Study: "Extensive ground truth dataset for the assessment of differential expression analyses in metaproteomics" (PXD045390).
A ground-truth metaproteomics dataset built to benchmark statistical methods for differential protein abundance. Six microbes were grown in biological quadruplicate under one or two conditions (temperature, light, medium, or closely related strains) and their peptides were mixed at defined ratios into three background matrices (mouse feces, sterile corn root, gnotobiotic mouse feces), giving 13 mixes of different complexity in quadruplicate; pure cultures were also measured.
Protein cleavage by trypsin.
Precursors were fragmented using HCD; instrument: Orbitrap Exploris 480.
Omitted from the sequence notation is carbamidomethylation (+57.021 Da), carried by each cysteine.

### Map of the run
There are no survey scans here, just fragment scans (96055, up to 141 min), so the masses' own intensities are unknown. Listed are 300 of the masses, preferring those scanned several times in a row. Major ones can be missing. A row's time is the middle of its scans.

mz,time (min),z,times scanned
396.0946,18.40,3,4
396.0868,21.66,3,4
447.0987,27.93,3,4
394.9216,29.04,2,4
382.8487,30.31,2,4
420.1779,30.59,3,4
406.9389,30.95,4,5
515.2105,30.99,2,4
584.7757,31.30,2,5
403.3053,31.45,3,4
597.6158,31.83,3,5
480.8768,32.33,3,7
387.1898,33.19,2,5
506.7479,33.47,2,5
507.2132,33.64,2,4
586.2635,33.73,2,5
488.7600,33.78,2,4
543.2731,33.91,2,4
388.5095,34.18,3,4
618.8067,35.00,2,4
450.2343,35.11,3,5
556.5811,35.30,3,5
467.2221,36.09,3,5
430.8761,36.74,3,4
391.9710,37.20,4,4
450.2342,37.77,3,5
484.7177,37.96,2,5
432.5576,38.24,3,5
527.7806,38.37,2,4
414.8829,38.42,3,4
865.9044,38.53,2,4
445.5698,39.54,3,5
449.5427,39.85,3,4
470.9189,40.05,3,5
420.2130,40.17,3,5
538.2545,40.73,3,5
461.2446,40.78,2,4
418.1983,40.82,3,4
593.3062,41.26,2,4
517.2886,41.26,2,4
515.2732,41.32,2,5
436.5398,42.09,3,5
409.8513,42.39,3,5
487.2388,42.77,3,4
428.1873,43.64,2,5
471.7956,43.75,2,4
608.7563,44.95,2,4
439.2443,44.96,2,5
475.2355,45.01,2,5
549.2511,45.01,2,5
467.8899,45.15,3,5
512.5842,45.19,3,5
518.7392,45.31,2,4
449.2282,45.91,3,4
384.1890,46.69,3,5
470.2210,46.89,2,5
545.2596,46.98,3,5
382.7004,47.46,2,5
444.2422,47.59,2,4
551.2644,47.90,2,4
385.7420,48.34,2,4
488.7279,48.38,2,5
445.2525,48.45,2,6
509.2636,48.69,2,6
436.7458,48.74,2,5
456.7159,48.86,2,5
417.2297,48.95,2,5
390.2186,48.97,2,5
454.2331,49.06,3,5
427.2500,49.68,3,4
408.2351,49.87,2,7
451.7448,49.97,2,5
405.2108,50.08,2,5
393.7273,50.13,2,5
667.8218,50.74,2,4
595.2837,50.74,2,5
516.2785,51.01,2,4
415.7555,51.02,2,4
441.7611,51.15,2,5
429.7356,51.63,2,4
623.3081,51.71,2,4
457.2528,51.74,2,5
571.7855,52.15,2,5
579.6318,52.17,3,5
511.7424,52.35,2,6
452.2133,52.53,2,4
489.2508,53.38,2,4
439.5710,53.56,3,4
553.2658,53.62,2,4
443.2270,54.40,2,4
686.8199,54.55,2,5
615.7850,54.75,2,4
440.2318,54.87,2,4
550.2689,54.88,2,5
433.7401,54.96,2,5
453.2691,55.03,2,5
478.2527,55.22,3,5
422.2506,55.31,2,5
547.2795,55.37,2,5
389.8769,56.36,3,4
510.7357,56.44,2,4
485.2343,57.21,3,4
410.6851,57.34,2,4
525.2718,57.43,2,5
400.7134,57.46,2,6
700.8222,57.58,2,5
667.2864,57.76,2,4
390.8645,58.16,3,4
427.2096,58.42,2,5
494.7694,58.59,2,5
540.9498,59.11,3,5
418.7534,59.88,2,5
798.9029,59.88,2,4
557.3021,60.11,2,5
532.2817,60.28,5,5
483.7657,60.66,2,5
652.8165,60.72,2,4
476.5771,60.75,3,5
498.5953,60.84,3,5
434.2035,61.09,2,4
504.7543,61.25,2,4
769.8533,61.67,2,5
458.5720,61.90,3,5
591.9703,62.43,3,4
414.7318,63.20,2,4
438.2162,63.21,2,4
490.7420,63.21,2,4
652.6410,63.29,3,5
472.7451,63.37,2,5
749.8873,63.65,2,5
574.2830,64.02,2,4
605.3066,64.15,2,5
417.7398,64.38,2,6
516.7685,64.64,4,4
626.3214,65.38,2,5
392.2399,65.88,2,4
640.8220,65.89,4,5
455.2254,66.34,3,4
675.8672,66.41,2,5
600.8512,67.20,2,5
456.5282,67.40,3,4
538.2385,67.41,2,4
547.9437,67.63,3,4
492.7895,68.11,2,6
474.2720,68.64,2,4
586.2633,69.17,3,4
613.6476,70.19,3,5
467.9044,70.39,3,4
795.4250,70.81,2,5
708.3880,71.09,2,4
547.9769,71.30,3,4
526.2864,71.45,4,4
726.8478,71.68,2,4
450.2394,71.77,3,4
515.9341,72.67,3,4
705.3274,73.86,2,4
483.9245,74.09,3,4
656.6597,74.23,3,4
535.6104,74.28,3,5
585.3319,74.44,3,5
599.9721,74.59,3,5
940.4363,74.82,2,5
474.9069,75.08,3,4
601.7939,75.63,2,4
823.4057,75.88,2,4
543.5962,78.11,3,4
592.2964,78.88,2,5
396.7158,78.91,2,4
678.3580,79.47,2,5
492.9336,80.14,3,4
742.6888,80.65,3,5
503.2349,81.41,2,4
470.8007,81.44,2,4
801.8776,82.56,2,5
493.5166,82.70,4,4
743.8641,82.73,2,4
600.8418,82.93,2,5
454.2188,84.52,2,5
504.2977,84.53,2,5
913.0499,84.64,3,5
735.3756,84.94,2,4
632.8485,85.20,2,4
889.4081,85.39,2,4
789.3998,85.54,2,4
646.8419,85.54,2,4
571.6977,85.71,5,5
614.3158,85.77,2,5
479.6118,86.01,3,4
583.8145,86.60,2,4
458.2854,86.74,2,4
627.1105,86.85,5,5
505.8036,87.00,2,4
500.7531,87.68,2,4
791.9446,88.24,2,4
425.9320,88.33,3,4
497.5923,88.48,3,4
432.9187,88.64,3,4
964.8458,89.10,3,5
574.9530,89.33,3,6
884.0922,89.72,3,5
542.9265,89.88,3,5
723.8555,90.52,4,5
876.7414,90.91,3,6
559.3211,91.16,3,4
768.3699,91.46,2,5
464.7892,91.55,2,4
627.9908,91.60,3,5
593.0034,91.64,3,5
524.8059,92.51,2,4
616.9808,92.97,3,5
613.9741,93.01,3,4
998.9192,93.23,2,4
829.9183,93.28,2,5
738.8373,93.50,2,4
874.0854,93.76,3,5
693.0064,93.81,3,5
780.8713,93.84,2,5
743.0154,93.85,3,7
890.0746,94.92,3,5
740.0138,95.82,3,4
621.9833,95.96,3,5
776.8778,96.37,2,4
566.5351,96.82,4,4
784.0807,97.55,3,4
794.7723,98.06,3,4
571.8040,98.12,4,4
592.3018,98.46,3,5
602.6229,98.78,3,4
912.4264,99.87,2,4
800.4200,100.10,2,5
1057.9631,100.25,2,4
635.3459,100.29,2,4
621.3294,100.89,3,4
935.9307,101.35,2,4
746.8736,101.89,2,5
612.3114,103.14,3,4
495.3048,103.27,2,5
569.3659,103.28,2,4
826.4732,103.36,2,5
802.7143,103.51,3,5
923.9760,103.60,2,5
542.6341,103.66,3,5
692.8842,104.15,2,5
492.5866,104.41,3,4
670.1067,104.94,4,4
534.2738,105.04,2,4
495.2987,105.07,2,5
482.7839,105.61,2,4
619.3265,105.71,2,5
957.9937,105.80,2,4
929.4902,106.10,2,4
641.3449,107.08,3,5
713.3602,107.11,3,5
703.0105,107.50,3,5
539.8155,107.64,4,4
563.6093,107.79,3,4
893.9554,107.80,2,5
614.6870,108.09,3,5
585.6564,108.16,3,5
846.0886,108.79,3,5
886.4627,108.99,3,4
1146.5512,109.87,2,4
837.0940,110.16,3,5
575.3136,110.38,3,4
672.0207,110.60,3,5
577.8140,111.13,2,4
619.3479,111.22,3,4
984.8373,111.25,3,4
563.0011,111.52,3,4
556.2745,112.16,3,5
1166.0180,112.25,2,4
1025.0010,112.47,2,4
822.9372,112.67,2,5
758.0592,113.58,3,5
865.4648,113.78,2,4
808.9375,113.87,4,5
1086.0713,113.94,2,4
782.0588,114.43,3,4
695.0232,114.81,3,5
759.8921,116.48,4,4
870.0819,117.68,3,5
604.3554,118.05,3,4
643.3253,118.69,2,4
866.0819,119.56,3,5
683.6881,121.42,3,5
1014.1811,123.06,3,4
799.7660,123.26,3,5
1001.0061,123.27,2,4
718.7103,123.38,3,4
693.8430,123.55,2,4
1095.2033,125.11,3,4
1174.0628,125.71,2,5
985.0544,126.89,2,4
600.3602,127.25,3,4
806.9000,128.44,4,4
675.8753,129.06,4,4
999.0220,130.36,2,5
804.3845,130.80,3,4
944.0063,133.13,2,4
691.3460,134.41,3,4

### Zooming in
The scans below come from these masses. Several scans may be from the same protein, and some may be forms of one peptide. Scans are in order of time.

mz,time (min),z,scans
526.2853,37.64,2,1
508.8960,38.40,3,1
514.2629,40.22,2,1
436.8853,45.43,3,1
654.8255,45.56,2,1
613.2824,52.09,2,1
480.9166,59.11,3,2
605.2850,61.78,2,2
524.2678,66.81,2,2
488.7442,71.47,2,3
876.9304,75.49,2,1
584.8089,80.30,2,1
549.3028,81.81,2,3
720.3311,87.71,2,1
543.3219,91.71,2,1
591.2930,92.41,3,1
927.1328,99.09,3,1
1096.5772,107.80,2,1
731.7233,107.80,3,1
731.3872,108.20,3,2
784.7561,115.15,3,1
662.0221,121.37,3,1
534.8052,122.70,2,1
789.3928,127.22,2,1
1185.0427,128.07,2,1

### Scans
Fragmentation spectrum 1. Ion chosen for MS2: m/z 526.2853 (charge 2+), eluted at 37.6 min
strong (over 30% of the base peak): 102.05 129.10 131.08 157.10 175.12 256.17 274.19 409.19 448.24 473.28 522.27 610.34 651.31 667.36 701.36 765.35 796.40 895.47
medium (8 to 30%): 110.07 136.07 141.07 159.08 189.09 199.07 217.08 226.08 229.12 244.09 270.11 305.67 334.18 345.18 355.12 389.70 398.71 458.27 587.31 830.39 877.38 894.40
Peaks accounted for: 667.36 (y(7)) | 796.40 (y(8)) | 129.10 (a(2)) | 473.28 (y(5)) | 895.47 (y(9)) | 448.24 (y(9)^2) | 157.10 (b(2)) | 175.12 (y(1)) | 102.05 (immonium E) | 256.17 (b(3)) | 610.34 (y(6)) | 398.71 (y(8)^2) | 334.18 (y(7)^2) | 305.67 (y(6)^2) | 229.12 (VE internal) | 110.07 (immonium H) | 389.70 (y(8)-H2O^2)
What it could be:
- GVVEGHGAGLR [99%]
Source protein: adenine deaminase (RL2014, Q1MHQ4, Rhizobium johnstonii)
Probably co-isolated: ASENELSM(ox)R, charge 2, m/z 526.74; its peaks: 159.08 (b(2)) | 409.19 (y(3)) | 522.27 (y(4)) | 651.31 (y(5)) | 765.35 (y(6)) | 894.40 (y(7))

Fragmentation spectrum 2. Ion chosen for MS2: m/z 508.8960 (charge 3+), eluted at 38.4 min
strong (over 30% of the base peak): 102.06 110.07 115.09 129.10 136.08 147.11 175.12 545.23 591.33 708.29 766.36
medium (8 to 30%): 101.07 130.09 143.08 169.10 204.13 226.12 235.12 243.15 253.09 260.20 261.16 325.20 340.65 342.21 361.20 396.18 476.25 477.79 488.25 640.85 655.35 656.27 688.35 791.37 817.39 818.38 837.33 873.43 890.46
Peaks accounted for: 129.10 (y(1)-H2O) | 136.08 (immonium Y) | 110.07 (immonium H) | 545.23 (b(5)) | 102.06 (immonium E) | 147.11 (y(1)) | 708.29 (b(6)) | 688.35 (y(6)) | 837.33 (b(7)) | 488.25 (y(4)) | 130.09 (y(1)-NH3) | 817.39 (y(7)) | 204.13 (y(2))
What it could be:
- SREDGYEAEHFGK [99%]
Source protein: Uncharacterized protein (pRL120483, Q1M3Y2, Rhizobium johnstonii)

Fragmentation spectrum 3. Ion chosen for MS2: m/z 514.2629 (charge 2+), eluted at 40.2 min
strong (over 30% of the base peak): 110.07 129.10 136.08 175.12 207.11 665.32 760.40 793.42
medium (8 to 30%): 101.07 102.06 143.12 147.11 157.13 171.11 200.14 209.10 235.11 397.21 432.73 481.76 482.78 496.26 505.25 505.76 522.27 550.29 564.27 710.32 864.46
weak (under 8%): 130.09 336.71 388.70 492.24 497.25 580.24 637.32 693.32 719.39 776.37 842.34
Peaks accounted for: 665.32 (y(5)) | 136.08 (immonium Y) | 793.42 (y(6)) | 175.12 (y(1)) | 207.11 (a(2)) | 397.21 (y(6)^2) | 864.46 (y(7)) | 432.73 (y(7)^2) | 550.29 (y(4)) | 235.11 (b(2)) | 102.06 (immonium E) | 200.14 (AK internal) | 388.70 (y(6)-NH3^2)
What it could be:
- YAKDEFVR [99%]
Source protein: UDP-3-O-acyl-N-acetylglucosamine deacetylase (lpxC, Q1ME43, Rhizobium johnstonii)

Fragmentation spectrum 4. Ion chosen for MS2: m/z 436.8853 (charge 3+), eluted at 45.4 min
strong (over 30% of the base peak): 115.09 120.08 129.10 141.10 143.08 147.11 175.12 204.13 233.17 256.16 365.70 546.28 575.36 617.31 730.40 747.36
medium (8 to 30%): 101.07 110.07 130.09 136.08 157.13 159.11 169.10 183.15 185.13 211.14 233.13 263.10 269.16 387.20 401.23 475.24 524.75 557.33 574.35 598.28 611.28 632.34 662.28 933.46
Peaks accounted for: 120.08 (immonium F) | 747.36 (y(7)) | 129.10 (y(1)-H2O) | 233.17 (a(2)) | 204.13 (y(2)) | 147.11 (y(1)) | 598.28 (y(11)^2) | 130.09 (y(1)-NH3) | 933.46 (y(9)) | 632.34 (y(6)) | 524.75 (y(10)^2)
What it could be:
- IFDSVDANKDGK [99%]
Source protein: Transmembrane protein (RL1893, Q1MI23, Rhizobium johnstonii)

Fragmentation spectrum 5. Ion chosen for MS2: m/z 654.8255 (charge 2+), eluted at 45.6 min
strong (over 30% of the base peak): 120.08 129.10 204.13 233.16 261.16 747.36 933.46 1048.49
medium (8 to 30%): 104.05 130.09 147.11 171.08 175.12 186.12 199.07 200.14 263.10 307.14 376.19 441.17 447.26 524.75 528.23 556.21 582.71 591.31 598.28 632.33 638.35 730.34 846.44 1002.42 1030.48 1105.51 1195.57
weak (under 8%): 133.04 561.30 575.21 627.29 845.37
Same neutral mass as scan 4, at another charge and at about the same time. Shared peaks include that scan's y(1), y(2), y(6), y(7), y(9), y(10)^2 and y(11)^2.
Peaks accounted for: 233.16 (a(2)) | 1048.49 (y(10)) | 747.36 (y(7)) | 120.08 (immonium F) | 261.16 (b(2)) | 129.10 (y(1)-H2O) | 933.46 (y(9)) | 204.13 (y(2)) | 598.28 (y(11)^2) | 376.19 (b(3)) | 846.44 (y(8)) | 632.33 (y(6)) | 1195.57 (y(11)) | 147.11 (y(1)) | 1105.51 (b(10)) | 524.75 (y(10)^2) | 1030.48 (y(10)-H2O) | 447.26 (y(4)) | 130.09 (y(1)-NH3) | 186.12 (y(2)-H2O) | 730.34 (b(7)-H2O) | 263.10 (FD internal) | 845.37 (b(8)-NH3) | 561.30 (y(5))
What it could be:
- IFDSVDANKDGK [99%]
Source protein: Transmembrane protein (RL1893, Q1MI23, Rhizobium johnstonii)

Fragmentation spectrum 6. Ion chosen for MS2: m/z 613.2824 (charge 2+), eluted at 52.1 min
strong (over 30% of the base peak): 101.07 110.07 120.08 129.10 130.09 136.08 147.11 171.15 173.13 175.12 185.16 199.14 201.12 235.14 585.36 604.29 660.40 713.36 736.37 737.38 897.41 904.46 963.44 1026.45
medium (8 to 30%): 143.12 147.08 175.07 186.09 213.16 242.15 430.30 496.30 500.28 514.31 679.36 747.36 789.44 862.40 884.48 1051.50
Peaks accounted for: 904.46 (y(8)) | 147.11 (y(1)) | 129.10 (y(1)-H2O) | 660.40 (y(6)) | 130.09 (y(1)-NH3) | 175.07 (b(2)) | 1051.50 (y(9)) | 147.08 (a(2)) | 430.30 (y(4))
What it could be:
- SSM(ox)DETEALVK [99%]
Source protein: 2-deoxy-D-gluconate 3-dehydrogenase (pRL110529, Q1M5K7, Rhizobium johnstonii)

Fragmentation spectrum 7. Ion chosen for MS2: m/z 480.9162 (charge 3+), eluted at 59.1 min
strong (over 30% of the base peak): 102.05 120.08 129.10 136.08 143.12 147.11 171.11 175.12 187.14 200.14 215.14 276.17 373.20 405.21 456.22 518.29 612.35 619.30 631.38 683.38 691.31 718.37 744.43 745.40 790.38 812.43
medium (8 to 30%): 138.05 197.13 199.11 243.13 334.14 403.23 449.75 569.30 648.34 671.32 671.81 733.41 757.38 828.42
Peaks accounted for: 171.11 (a(2)) | 129.10 (y(1)-H2O) | 102.05 (immonium E) | 456.22 (y(4)) | 147.11 (y(1)) | 757.38 (y(7)) | 828.42 (y(8)) | 569.30 (y(5)) | 199.11 (b(2))
What it could be:
- TPETALASTLGHDK [90%]
Source protein: adenine deaminase (RL2014, Q1MHQ4, Rhizobium johnstonii)
Probably co-isolated: KGLAGANAEILETR, charge 3, m/z 481.60; its peaks: 175.12 (y(1)) | 276.17 (y(2)) | 405.21 (y(3)) | 518.29 (y(4)) | 612.35 (b(7)) | 631.38 (y(5)) | 683.38 (b(8)) | 812.43 (b(9))

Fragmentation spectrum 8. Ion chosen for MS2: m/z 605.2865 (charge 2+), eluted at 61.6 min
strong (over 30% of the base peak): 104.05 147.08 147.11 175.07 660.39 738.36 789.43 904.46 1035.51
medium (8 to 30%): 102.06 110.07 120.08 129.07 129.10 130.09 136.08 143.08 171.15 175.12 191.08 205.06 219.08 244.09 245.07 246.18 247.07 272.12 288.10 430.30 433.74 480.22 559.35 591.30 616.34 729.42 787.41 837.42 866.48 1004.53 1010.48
Against scan 6, this peptide measures about 15.99 Da lighter. The peaks in common include scan 6's b(2), y(1), y(4), y(6) and y(8). Moved by the same mass: that scan's y(9) to 1035.51.
Peaks accounted for: 904.46 (y(8)) | 104.05 (immonium M) | 175.07 (b(2)) | 789.43 (y(7)) | 1035.51 (y(9)) | 147.08 (a(2)) | 147.11 (y(1)) | 660.39 (y(6)) | 129.10 (y(1)-H2O) | 245.07 (DE internal) | 246.18 (y(2)) | 247.07 (MD internal) | 102.06 (immonium E) | 191.08 (SM-CO internal) | 219.08 (SM internal) | 130.09 (y(1)-NH3) | 288.10 (b(3)-H2O) | 559.35 (y(5)) | 430.30 (y(4))
What it could be:
- SSMDETEALVK [99%]
Source protein: 2-deoxy-D-gluconate 3-dehydrogenase (pRL110529, Q1M5K7, Rhizobium johnstonii)

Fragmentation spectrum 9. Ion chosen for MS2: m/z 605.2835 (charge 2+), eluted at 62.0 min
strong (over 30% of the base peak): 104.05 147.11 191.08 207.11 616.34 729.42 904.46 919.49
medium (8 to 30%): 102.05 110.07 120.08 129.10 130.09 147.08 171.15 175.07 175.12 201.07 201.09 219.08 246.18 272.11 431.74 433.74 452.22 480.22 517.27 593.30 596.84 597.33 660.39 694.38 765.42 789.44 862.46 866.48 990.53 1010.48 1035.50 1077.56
The same precursor as scan 8 and at about the same time. Shared peaks include that scan's b(2), y(1), y(2), y(6), y(7), y(8) and y(9).
Peaks accounted for: 104.05 (immonium M) | 904.46 (y(8)) | 147.11 (y(1)) | 789.44 (y(7)) | 147.08 (a(2)) | 1035.50 (y(9)) | 129.10 (y(1)-H2O) | 175.07 (b(2)) | 660.39 (y(6)) | 130.09 (y(1)-NH3) | 246.18 (y(2)) | 102.05 (immonium E)
What it could be:
- SSMDETEALVK [99%]
Source protein: 2-deoxy-D-gluconate 3-dehydrogenase (pRL110529, Q1M5K7, Rhizobium johnstonii)
Probably co-isolated: MSAGPAADVYVK, charge 2, m/z 604.80; its peaks: 219.08 (b(2)) | 694.38 (y(6)) | 765.42 (y(7)) | 862.46 (y(8)) | 919.49 (y(9)) | 990.53 (y(10)) | 1077.56 (y(11))

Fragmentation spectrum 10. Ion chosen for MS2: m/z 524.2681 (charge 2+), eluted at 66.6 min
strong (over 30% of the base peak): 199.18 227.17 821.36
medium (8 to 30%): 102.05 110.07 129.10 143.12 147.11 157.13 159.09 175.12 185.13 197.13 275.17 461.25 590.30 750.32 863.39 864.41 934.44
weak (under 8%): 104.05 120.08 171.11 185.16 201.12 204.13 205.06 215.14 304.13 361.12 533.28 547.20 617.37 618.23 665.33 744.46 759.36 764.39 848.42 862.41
Peaks accounted for: 821.36 (y(7)) | 199.18 (a(2)) | 227.17 (b(2)) | 157.13 (LA-CO internal) | 750.32 (y(6)) | 129.10 (y(1)-H2O) | 934.44 (y(8)) | 159.09 (immonium W) | 185.13 (LA internal) | 590.30 (y(5)) | 147.11 (y(1)) | 275.17 (y(3)) | 461.25 (y(4)) | 102.05 (immonium E) | 204.13 (y(2)) | 361.12 (ACE internal) | 547.20 (ACEW internal)
What it could be:
- LLACEWAGK [99%]
Source protein: 2-deoxy-D-gluconate 3-dehydrogenase (pRL110529, Q1M5K7, Rhizobium johnstonii)

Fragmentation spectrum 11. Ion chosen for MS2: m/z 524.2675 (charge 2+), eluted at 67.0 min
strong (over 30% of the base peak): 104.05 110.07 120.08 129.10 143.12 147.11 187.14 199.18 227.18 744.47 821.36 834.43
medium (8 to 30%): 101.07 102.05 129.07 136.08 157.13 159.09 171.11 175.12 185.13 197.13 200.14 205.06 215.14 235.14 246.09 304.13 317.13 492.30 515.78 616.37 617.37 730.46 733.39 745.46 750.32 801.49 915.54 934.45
Same precursor as scan 10 and at about the same time. Recurring here: that scan's b(2), y(1), y(6), y(7) and y(8).
Peaks accounted for: 821.36 (y(7)) | 199.18 (a(2)) | 129.10 (y(1)-H2O) | 227.18 (b(2)) | 147.11 (y(1)) | 102.05 (immonium E) | 750.32 (y(6)) | 934.45 (y(8)) | 159.09 (immonium W)
What it could be:
- LLACEWAGK [99%]
Source protein: 2-deoxy-D-gluconate 3-dehydrogenase (pRL110529, Q1M5K7, Rhizobium johnstonii)

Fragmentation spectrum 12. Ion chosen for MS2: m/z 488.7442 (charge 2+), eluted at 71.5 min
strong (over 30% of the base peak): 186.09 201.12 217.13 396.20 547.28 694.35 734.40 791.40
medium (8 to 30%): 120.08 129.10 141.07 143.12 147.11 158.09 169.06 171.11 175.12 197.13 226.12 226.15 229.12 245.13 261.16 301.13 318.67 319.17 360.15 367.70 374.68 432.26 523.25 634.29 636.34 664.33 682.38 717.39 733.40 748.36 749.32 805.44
Peaks accounted for: 791.40 (y(7)) | 201.12 (LS internal) | 547.28 (y(5)) | 694.35 (y(6)) | 396.20 (y(7)^2) | 186.09 (b(2)) | 217.13 (PF-CO internal) | 169.06 (b(2)-NH3) | 432.26 (y(4)) | 120.08 (immonium F) | 319.17 (y(3)) | 175.12 (y(1)) | 229.12 (DL internal) | 245.13 (PF internal) | 360.15 (PFD internal) | 158.09 (a(2))
What it could be:
- ANPFDLSGR [95%]
Source protein: 2-deoxy-D-gluconate 3-dehydrogenase (pRL110529, Q1M5K7, Rhizobium johnstonii)

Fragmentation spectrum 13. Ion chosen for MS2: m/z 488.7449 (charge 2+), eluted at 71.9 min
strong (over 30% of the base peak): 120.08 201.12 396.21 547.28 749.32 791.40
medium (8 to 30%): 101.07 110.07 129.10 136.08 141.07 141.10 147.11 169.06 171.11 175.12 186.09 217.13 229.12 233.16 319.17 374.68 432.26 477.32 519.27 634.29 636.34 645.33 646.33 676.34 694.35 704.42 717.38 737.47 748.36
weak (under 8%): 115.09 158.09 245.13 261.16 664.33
Same precursor as scan 12 and at about the same time. Recurring here: scan 12's b(2), y(1), y(3), y(4), y(5), y(6), y(7) and y(7)^2.
Peaks accounted for: 120.08 (immonium F) | 791.40 (y(7)) | 396.21 (y(7)^2) | 547.28 (y(5)) | 694.35 (y(6)) | 175.12 (y(1)) | 186.09 (b(2)) | 676.34 (y(6)-H2O) | 432.26 (y(4)) | 169.06 (b(2)-NH3) | 319.17 (y(3)) | 158.09 (a(2))
What it could be:
- ANPFDLSGR [98%]
Source protein: 2-deoxy-D-gluconate 3-dehydrogenase (pRL110529, Q1M5K7, Rhizobium johnstonii)

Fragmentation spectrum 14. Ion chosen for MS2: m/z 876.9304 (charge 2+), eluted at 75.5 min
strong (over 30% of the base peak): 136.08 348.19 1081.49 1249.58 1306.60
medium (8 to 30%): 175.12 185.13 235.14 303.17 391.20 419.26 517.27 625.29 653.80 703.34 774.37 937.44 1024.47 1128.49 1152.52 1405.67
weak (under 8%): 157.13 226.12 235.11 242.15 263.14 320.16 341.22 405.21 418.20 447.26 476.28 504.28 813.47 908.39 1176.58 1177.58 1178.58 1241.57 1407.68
Peaks accounted for: 1306.60 (y(13)) | 1249.58 (y(12)) | 136.08 (immonium Y) | 348.19 (b(3)) | 1081.49 (y(10)) | 703.34 (y(6)) | 185.13 (b(2)) | 774.37 (y(7)) | 937.44 (y(8)) | 235.14 (YV-CO internal) | 625.29 (y(12)^2) | 1405.67 (y(14)) | 653.80 (y(13)^2) | 1024.47 (y(9)) | 419.26 (a(4)) | 517.27 (y(4)) | 175.12 (y(1)) | 391.20 (AYVG internal) | 1152.52 (y(11)) | 476.28 (a(5)) | 504.28 (b(5)) | 418.20 (y(3)) | 447.26 (b(4)) | 320.16 (YVG internal) | 226.12 (GPA internal) | 235.11 (AY internal) | 157.13 (a(2)) | 263.14 (YV internal)
What it could be:
- IAYVGPAGSYAGEVNER [99%]
Source protein: adenine deaminase (RL2014, Q1MHQ4, Rhizobium johnstonii)

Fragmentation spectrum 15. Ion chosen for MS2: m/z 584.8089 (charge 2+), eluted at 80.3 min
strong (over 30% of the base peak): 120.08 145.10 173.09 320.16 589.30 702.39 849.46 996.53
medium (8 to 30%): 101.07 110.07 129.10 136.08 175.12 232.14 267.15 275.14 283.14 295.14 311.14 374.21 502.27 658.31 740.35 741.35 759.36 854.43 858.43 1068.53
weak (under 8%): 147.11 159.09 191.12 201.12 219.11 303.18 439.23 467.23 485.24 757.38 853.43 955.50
Peaks accounted for: 120.08 (immonium F) | 702.39 (y(7)) | 589.30 (y(6)) | 849.46 (y(8)) | 173.09 (b(2)) | 320.16 (b(3)) | 996.53 (y(9)) | 145.10 (a(2)) | 267.15 (FF-CO internal) | 295.14 (FF internal) | 502.27 (y(5)) | 374.21 (y(4)) | 101.07 (immonium Q) | 175.12 (y(1)) | 232.14 (y(2)) | 303.18 (y(3)) | 439.23 (a(4)) | 201.12 (LS internal) | 467.23 (b(4)) | 191.12 (AF-CO internal) | 219.11 (AF internal)
What it could be:
- TAFFLSQAAGR [99%]
Source protein: 2-deoxy-D-gluconate 3-dehydrogenase (pRL110529, Q1M5K7, Rhizobium johnstonii)

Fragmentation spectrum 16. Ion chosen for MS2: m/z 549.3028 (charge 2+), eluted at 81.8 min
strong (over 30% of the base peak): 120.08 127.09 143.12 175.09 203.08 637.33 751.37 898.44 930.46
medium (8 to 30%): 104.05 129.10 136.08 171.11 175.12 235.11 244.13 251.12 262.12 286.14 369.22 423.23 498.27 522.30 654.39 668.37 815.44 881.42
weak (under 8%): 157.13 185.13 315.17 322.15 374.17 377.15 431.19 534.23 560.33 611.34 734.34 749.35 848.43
Peaks accounted for: none made
What it could be: unknown

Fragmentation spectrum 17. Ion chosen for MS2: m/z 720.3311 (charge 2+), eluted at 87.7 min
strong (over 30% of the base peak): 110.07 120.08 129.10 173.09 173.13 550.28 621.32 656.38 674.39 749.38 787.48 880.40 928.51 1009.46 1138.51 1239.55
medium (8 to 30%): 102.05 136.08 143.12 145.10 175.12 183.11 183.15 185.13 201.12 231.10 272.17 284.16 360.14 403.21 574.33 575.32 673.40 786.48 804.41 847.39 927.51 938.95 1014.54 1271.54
Peaks accounted for: 120.08 (immonium F) | 1009.46 (y(8)) | 1239.55 (y(10)) | 173.13 (a(2)) | 621.32 (y(5)) | 749.38 (y(6)) | 550.28 (y(4)) | 1138.51 (y(9)) | 201.12 (b(2)) | 272.17 (y(2)) | 183.11 (b(2)-H2O) | 231.10 (TE internal) | 284.16 (b(3)-H2O) | 403.21 (y(3)) | 360.14 (TEE internal) | 102.05 (immonium E)
What it could be:
- VTTEEMQAFMRP [90%]
Source protein: Transmembrane protein (RL1893, Q1MI23, Rhizobium johnstonii)

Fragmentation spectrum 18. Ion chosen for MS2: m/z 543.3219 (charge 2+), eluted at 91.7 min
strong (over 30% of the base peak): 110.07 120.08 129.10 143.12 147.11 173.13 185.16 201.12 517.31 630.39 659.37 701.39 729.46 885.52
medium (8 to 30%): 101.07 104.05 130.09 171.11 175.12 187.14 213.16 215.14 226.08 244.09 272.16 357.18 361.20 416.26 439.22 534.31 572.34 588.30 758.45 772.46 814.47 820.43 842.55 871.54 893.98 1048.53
Peaks accounted for: 630.39 (y(6)) | 517.31 (y(5)) | 729.46 (y(7)) | 244.09 (b(2)) | 842.55 (y(8)) | 357.18 (b(3)) | 534.31 (precursor-H2O^2) | 175.12 (y(1)) | 439.22 (b(4)-NH3) | 101.07 (a(1)) | 416.26 (y(4)) | 226.08 (b(2)-H2O)
What it could be:
- QDLVLTALGR [99%]
Source protein: adenine deaminase (RL2014, Q1MHQ4, Rhizobium johnstonii)

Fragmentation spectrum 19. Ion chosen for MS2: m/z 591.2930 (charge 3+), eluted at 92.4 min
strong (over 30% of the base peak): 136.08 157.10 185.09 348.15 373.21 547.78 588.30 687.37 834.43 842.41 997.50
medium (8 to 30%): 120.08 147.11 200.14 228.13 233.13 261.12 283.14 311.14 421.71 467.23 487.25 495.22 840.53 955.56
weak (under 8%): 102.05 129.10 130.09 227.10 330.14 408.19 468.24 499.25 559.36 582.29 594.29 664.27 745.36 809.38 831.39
Peaks accounted for: 842.41 (y(8)) | 120.08 (immonium F) | 421.71 (y(8)^2) | 147.11 (y(1)) | 467.23 (y(4)-NH3) | 129.10 (y(1)-H2O) | 831.39 (b(8)) | 745.36 (y(7)) | 130.09 (y(1)-NH3) | 102.05 (immonium E)
What it could be:
- FSEPDLAAVPGFGEAHK [90%]
Source protein: adenine deaminase (RL2014, Q1MHQ4, Rhizobium johnstonii)

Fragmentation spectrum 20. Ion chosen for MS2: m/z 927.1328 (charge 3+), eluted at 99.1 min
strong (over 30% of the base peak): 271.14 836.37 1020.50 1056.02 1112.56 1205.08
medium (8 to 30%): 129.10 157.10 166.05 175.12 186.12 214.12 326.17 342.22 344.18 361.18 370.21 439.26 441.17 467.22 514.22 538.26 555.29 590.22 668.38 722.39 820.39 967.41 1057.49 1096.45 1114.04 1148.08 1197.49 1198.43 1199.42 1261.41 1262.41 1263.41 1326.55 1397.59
Peaks accounted for: 1020.50 (y(18)^2) | 1056.02 (y(19)^2) | 271.14 (b(3)) | 1205.08 (y(22)^2) | 1112.56 (y(20)^2) | 175.12 (y(1)) | 1148.08 (y(21)^2) | 538.26 (b(6)-NH3) | 555.29 (b(6)) | 129.10 (a(2)) | 370.21 (b(4)) | 342.22 (a(4)) | 186.12 (VN-CO internal) | 157.10 (b(2)) | 361.18 (y(3)) | 722.39 (b(8)-NH3) | 467.22 (b(5)-NH3) | 214.12 (VN internal) | 668.38 (b(7))
What it could be:
- GVNVNAIAPGYFVTNNTTALREDADR selected as M+1 [90%]
Source protein: 2-deoxy-D-gluconate 3-dehydrogenase (pRL110529, Q1M5K7, Rhizobium johnstonii)

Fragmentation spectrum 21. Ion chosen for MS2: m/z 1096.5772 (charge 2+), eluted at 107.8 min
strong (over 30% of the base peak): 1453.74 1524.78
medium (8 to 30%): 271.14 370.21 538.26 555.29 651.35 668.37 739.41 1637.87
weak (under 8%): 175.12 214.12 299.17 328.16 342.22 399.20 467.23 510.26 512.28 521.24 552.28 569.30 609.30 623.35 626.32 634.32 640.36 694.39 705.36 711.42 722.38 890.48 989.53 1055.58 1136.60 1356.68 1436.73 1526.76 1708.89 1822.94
Peaks accounted for: 1453.74 (y(13)) | 1524.78 (y(14)) | 1637.87 (y(15)) | 555.29 (b(6)) | 271.14 (b(3)) | 739.41 (b(8)) | 668.37 (b(7)) | 651.35 (b(7)-NH3) | 538.26 (b(6)-NH3) | 370.21 (b(4)) | 722.38 (b(8)-NH3) | 1136.60 (y(10)) | 1708.89 (y(16)) | 1822.94 (y(17)) | 890.48 (y(8)) | 399.20 (NVNA internal) | 1356.68 (y(12)) | 342.22 (y(3)-NH3) | 989.53 (y(9)) | 214.12 (VN internal) | 299.17 (NAI internal) | 175.12 (y(1)) | 328.16 (NVN internal) | 467.23 (b(5)-NH3) | 711.42 (a(8)) | 1436.73 (y(13)-NH3)
What it could be:
- GVNVNAIAPGYFVTNNTTALR [99%]
Source protein: 2-deoxy-D-gluconate 3-dehydrogenase (pRL110529, Q1M5K7, Rhizobium johnstonii)

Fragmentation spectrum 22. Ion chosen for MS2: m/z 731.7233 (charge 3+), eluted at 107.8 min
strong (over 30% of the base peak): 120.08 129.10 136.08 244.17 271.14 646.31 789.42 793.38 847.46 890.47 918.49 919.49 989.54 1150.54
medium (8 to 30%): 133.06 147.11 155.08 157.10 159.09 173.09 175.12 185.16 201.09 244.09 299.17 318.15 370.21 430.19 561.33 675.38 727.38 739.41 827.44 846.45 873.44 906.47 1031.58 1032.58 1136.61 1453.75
Peaks accounted for: 890.47 (y(8)) | 120.08 (immonium F) | 129.10 (a(2)) | 789.42 (y(7)) | 271.14 (b(3)) | 989.54 (y(9)) | 136.08 (immonium Y) | 175.12 (y(1)) | 675.38 (y(6)) | 727.38 (y(13)^2) | 1136.61 (y(10)) | 173.09 (TA internal) | 561.33 (y(5)) | 318.15 (PGY internal) | 370.21 (b(4)) | 873.44 (y(8)-NH3) | 299.17 (NAI internal) | 1453.75 (y(13)) | 739.41 (b(8)) | 157.10 (b(2)) | 155.08 (PG internal)
What it could be:
- GVNVNAIAPGYFVTNNTTALR selected as M+1 [99%]
Source protein: 2-deoxy-D-gluconate 3-dehydrogenase (pRL110529, Q1M5K7, Rhizobium johnstonii)

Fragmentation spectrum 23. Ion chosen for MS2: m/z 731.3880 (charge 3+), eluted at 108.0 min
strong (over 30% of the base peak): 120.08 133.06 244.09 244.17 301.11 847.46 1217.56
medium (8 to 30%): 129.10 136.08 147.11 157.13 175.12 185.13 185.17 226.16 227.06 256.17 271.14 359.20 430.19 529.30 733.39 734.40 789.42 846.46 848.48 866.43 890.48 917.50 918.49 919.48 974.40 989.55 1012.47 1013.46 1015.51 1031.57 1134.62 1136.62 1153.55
Same neutral mass as scan 21, in a different charge state and at about the same time. Shared peaks include scan 21's b(3), y(1), y(8), y(9) and y(10).
Peaks accounted for: 120.08 (immonium F) | 129.10 (a(2)) | 890.48 (y(8)) | 789.42 (y(7)) | 136.08 (immonium Y) | 989.55 (y(9)) | 175.12 (y(1)) | 271.14 (b(3)) | 1136.62 (y(10))
What it could be:
- GVNVNAIAPGYFVTNNTTALR [90%]
Source protein: 2-deoxy-D-gluconate 3-dehydrogenase (pRL110529, Q1M5K7, Rhizobium johnstonii)

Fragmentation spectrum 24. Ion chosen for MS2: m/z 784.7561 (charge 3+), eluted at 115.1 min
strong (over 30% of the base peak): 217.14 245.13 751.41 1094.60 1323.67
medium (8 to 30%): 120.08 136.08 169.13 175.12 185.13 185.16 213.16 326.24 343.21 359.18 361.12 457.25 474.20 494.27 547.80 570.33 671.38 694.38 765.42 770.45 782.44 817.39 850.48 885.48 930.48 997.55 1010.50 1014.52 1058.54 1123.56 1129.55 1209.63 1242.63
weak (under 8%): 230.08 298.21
Peaks accounted for: 671.38 (y(6)) | 1058.54 (y(9)) | 930.48 (y(8)) | 343.21 (y(3)) | 770.45 (y(7)) | 457.25 (y(4)) | 782.44 (b(8)) | 694.38 (b(7)-NH3) | 570.33 (y(5)) | 185.13 (b(2)) | 175.12 (y(1)) | 765.42 (b(8)-NH3) | 298.21 (b(3))
What it could be:
- LAIENGLAPETAIQCVTLNPAR selected as M+1 [98%]
Source protein: adenine deaminase (RL2014, Q1MHQ4, Rhizobium johnstonii)

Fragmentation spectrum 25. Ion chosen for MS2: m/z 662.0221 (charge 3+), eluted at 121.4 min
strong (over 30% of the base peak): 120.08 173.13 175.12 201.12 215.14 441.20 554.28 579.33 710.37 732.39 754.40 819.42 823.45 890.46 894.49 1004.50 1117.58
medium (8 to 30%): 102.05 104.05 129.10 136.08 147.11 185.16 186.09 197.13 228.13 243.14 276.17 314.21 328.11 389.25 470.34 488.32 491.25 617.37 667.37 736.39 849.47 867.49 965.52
Peaks accounted for: 1004.50 (y(9)) | 201.12 (b(2)) | 819.42 (y(7)) | 173.13 (a(2)) | 890.46 (y(8)) | 732.39 (y(6)) | 554.28 (PDDLL internal) | 754.40 (b(7)) | 1117.58 (y(10)) | 215.14 (LT internal) | 441.20 (LPDD internal) | 175.12 (y(1)) | 867.49 (b(8)) | 617.37 (y(5)) | 667.37 (PDDLLI internal) | 389.25 (y(3)) | 328.11 (PDD internal) | 736.39 (b(7)-H2O) | 102.05 (immonium E) | 849.47 (b(8)-H2O) | 186.09 (NA internal) | 488.32 (y(4)) | 197.13 (LT-H2O internal) | 314.21 (b(3)) | 276.17 (y(2)) | 228.13 (IN internal)
What it could be:
- TVLPDDLLINASDEVLTR [99%]
Source protein: adenine deaminase (RL2014, Q1MHQ4, Rhizobium johnstonii)

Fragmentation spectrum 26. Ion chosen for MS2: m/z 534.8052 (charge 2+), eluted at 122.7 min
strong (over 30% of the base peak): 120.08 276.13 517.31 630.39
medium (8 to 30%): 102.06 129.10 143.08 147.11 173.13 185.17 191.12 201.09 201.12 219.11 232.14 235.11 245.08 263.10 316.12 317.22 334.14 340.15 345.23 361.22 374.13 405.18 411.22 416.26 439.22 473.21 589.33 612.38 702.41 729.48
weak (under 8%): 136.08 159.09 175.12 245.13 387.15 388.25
Relative to scan 18, this peptide measures about 17.03 Da lighter. Shared peaks include that scan's y(1), y(4), y(5) and y(6). Shifted by that mass: that scan's b(3) to 340.15.
Peaks accounted for: 630.39 (y(6)) | 517.31 (y(5)) | 439.22 (b(4)) | 411.22 (a(4)) | 416.26 (y(4)) | 345.23 (y(3)) | 340.15 (b(3)) | 232.14 (y(2)) | 612.38 (y(6)-H2O) | 175.12 (y(1))
What it could be:
- (pyro)-QDLVLTALGR [99%]
Source protein: adenine deaminase (RL2014, Q1MHQ4, Rhizobium johnstonii)

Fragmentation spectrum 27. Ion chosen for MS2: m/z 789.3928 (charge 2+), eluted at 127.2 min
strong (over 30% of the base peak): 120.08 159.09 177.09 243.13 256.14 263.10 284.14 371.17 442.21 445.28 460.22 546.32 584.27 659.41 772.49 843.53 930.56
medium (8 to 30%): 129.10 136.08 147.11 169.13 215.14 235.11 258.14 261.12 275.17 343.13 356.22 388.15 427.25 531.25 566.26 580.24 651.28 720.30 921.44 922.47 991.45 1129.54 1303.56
Peaks accounted for: 460.22 (y(4)) | 120.08 (immonium F) | 243.13 (b(2)) | 177.09 (y(2)) | 371.17 (PWS internal) | 442.21 (y(4)-H2O) | 159.09 (immonium W) | 427.25 (b(4)) | 215.14 (a(2)) | 258.14 (AVS internal) | 356.22 (b(3)) | 531.25 (y(5))
What it could be:
- ELIAVSASEFAPWSA [90%]
Source protein: UDP-3-O-acyl-N-acetylglucosamine deacetylase (lpxC, Q1ME43, Rhizobium johnstonii)
Probably co-isolated: ADNSPVPYFGDASISALLTGLQK, charge 3, m/z 788.74; its peaks: 147.11 (y(1)) | 275.17 (y(2)) | 388.15 (b(4)) | 445.28 (y(4)) | 546.32 (y(5)) | 584.27 (b(6)) | 772.49 (y(7)) | 843.53 (y(8)) | 930.56 (y(9)) | 991.45 (b(9))

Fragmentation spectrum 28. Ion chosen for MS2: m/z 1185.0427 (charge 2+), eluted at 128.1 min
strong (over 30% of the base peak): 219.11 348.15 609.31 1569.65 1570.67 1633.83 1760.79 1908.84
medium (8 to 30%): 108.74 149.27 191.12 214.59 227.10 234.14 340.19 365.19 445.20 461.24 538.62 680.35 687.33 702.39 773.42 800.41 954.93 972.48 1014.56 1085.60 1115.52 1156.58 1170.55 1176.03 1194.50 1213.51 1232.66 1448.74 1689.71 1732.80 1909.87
Peaks accounted for: none made
What it could be: none found
Several fragments fit a peptide of similar m/z: DGATYNINADTFAGAIAGALNATR, charge 2, m/z 1184.58; its peaks: 702.39 (y(7)) | 773.42 (y(8)) | 1085.60 (y(12)) | 1448.74 (y(15)) | 1633.83 (y(17))

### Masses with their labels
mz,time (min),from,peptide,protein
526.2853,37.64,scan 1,GVVEGHGAGLR,adenine deaminase (Q1MHQ4)
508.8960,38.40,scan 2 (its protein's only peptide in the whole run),SREDGYEAEHFGK,Uncharacterized protein (Q1M3Y2) (rests on one peptide)
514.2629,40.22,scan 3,YAKDEFVR,lpxC
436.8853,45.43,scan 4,IFDSVDANKDGK,Transmembrane protein (Q1MI23)
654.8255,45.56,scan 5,IFDSVDANKDGK,Transmembrane protein (Q1MI23)
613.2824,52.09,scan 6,SSM(ox)DETEALVK,2-deoxy-D-gluconate 3-dehydrogenase (Q1M5K7)
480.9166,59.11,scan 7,TPETALASTLGHDK,adenine deaminase (Q1MHQ4)
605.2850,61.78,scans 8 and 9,SSMDETEALVK,2-deoxy-D-gluconate 3-dehydrogenase (Q1M5K7)
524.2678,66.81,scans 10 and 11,LLACEWAGK,2-deoxy-D-gluconate 3-dehydrogenase (Q1M5K7)
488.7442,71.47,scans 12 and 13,ANPFDLSGR,2-deoxy-D-gluconate 3-dehydrogenase (Q1M5K7)
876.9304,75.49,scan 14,IAYVGPAGSYAGEVNER,adenine deaminase (Q1MHQ4)
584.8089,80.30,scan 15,TAFFLSQAAGR,2-deoxy-D-gluconate 3-dehydrogenase (Q1M5K7)
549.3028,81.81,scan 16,not assigned,-
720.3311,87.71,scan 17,VTTEEMQAFMRP,Transmembrane protein (Q1MI23)
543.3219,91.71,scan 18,QDLVLTALGR,adenine deaminase (Q1MHQ4)
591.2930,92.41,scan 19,FSEPDLAAVPGFGEAHK,adenine deaminase (Q1MHQ4)
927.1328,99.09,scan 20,GVNVNAIAPGYFVTNNTTALREDADR selected as M+1,2-deoxy-D-gluconate 3-dehydrogenase (Q1M5K7)
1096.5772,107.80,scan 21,GVNVNAIAPGYFVTNNTTALR,2-deoxy-D-gluconate 3-dehydrogenase (Q1M5K7)
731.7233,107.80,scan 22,GVNVNAIAPGYFVTNNTTALR selected as M+1,2-deoxy-D-gluconate 3-dehydrogenase (Q1M5K7)
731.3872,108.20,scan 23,GVNVNAIAPGYFVTNNTTALR,2-deoxy-D-gluconate 3-dehydrogenase (Q1M5K7)
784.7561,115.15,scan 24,LAIENGLAPETAIQCVTLNPAR selected as M+1,adenine deaminase (Q1MHQ4)
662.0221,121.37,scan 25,TVLPDDLLINASDEVLTR,adenine deaminase (Q1MHQ4)
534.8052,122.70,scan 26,(pyro)-QDLVLTALGR,adenine deaminase (Q1MHQ4)
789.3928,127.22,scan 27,ELIAVSASEFAPWSA,lpxC
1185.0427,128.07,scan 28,not assigned,-

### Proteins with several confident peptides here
- Scans 1, 7, 14, 18, 19, 24, 25 and 26: 7 peptides of adenine deaminase (RL2014, Q1MHQ4, Rhizobium johnstonii). These scans cover residues 37-64, 97-130, 255-265, 349-370 and 516-529 of its 656 residues.
- Scans 3 and 27: 2 peptides of UDP-3-O-acyl-N-acetylglucosamine deacetylase (lpxC, Q1ME43, Rhizobium johnstonii). These scans cover residues 236-243 and 304-318 of its 318 residues.
- Scans 4, 5 and 17: 2 peptides of Transmembrane protein (RL1893, Q1MI23, Rhizobium johnstonii). These scans cover residues 150-173 of its 173 residues.
- Scans 6, 8, 9, 10, 11, 12, 13, 15, 20, 21, 22 and 23: 6 peptides of 2-deoxy-D-gluconate 3-dehydrogenase (pRL110529, Q1M5K7, Rhizobium johnstonii). These scans cover residues 5-13, 45-55, 121-131 and 172-206 of its 254 residues.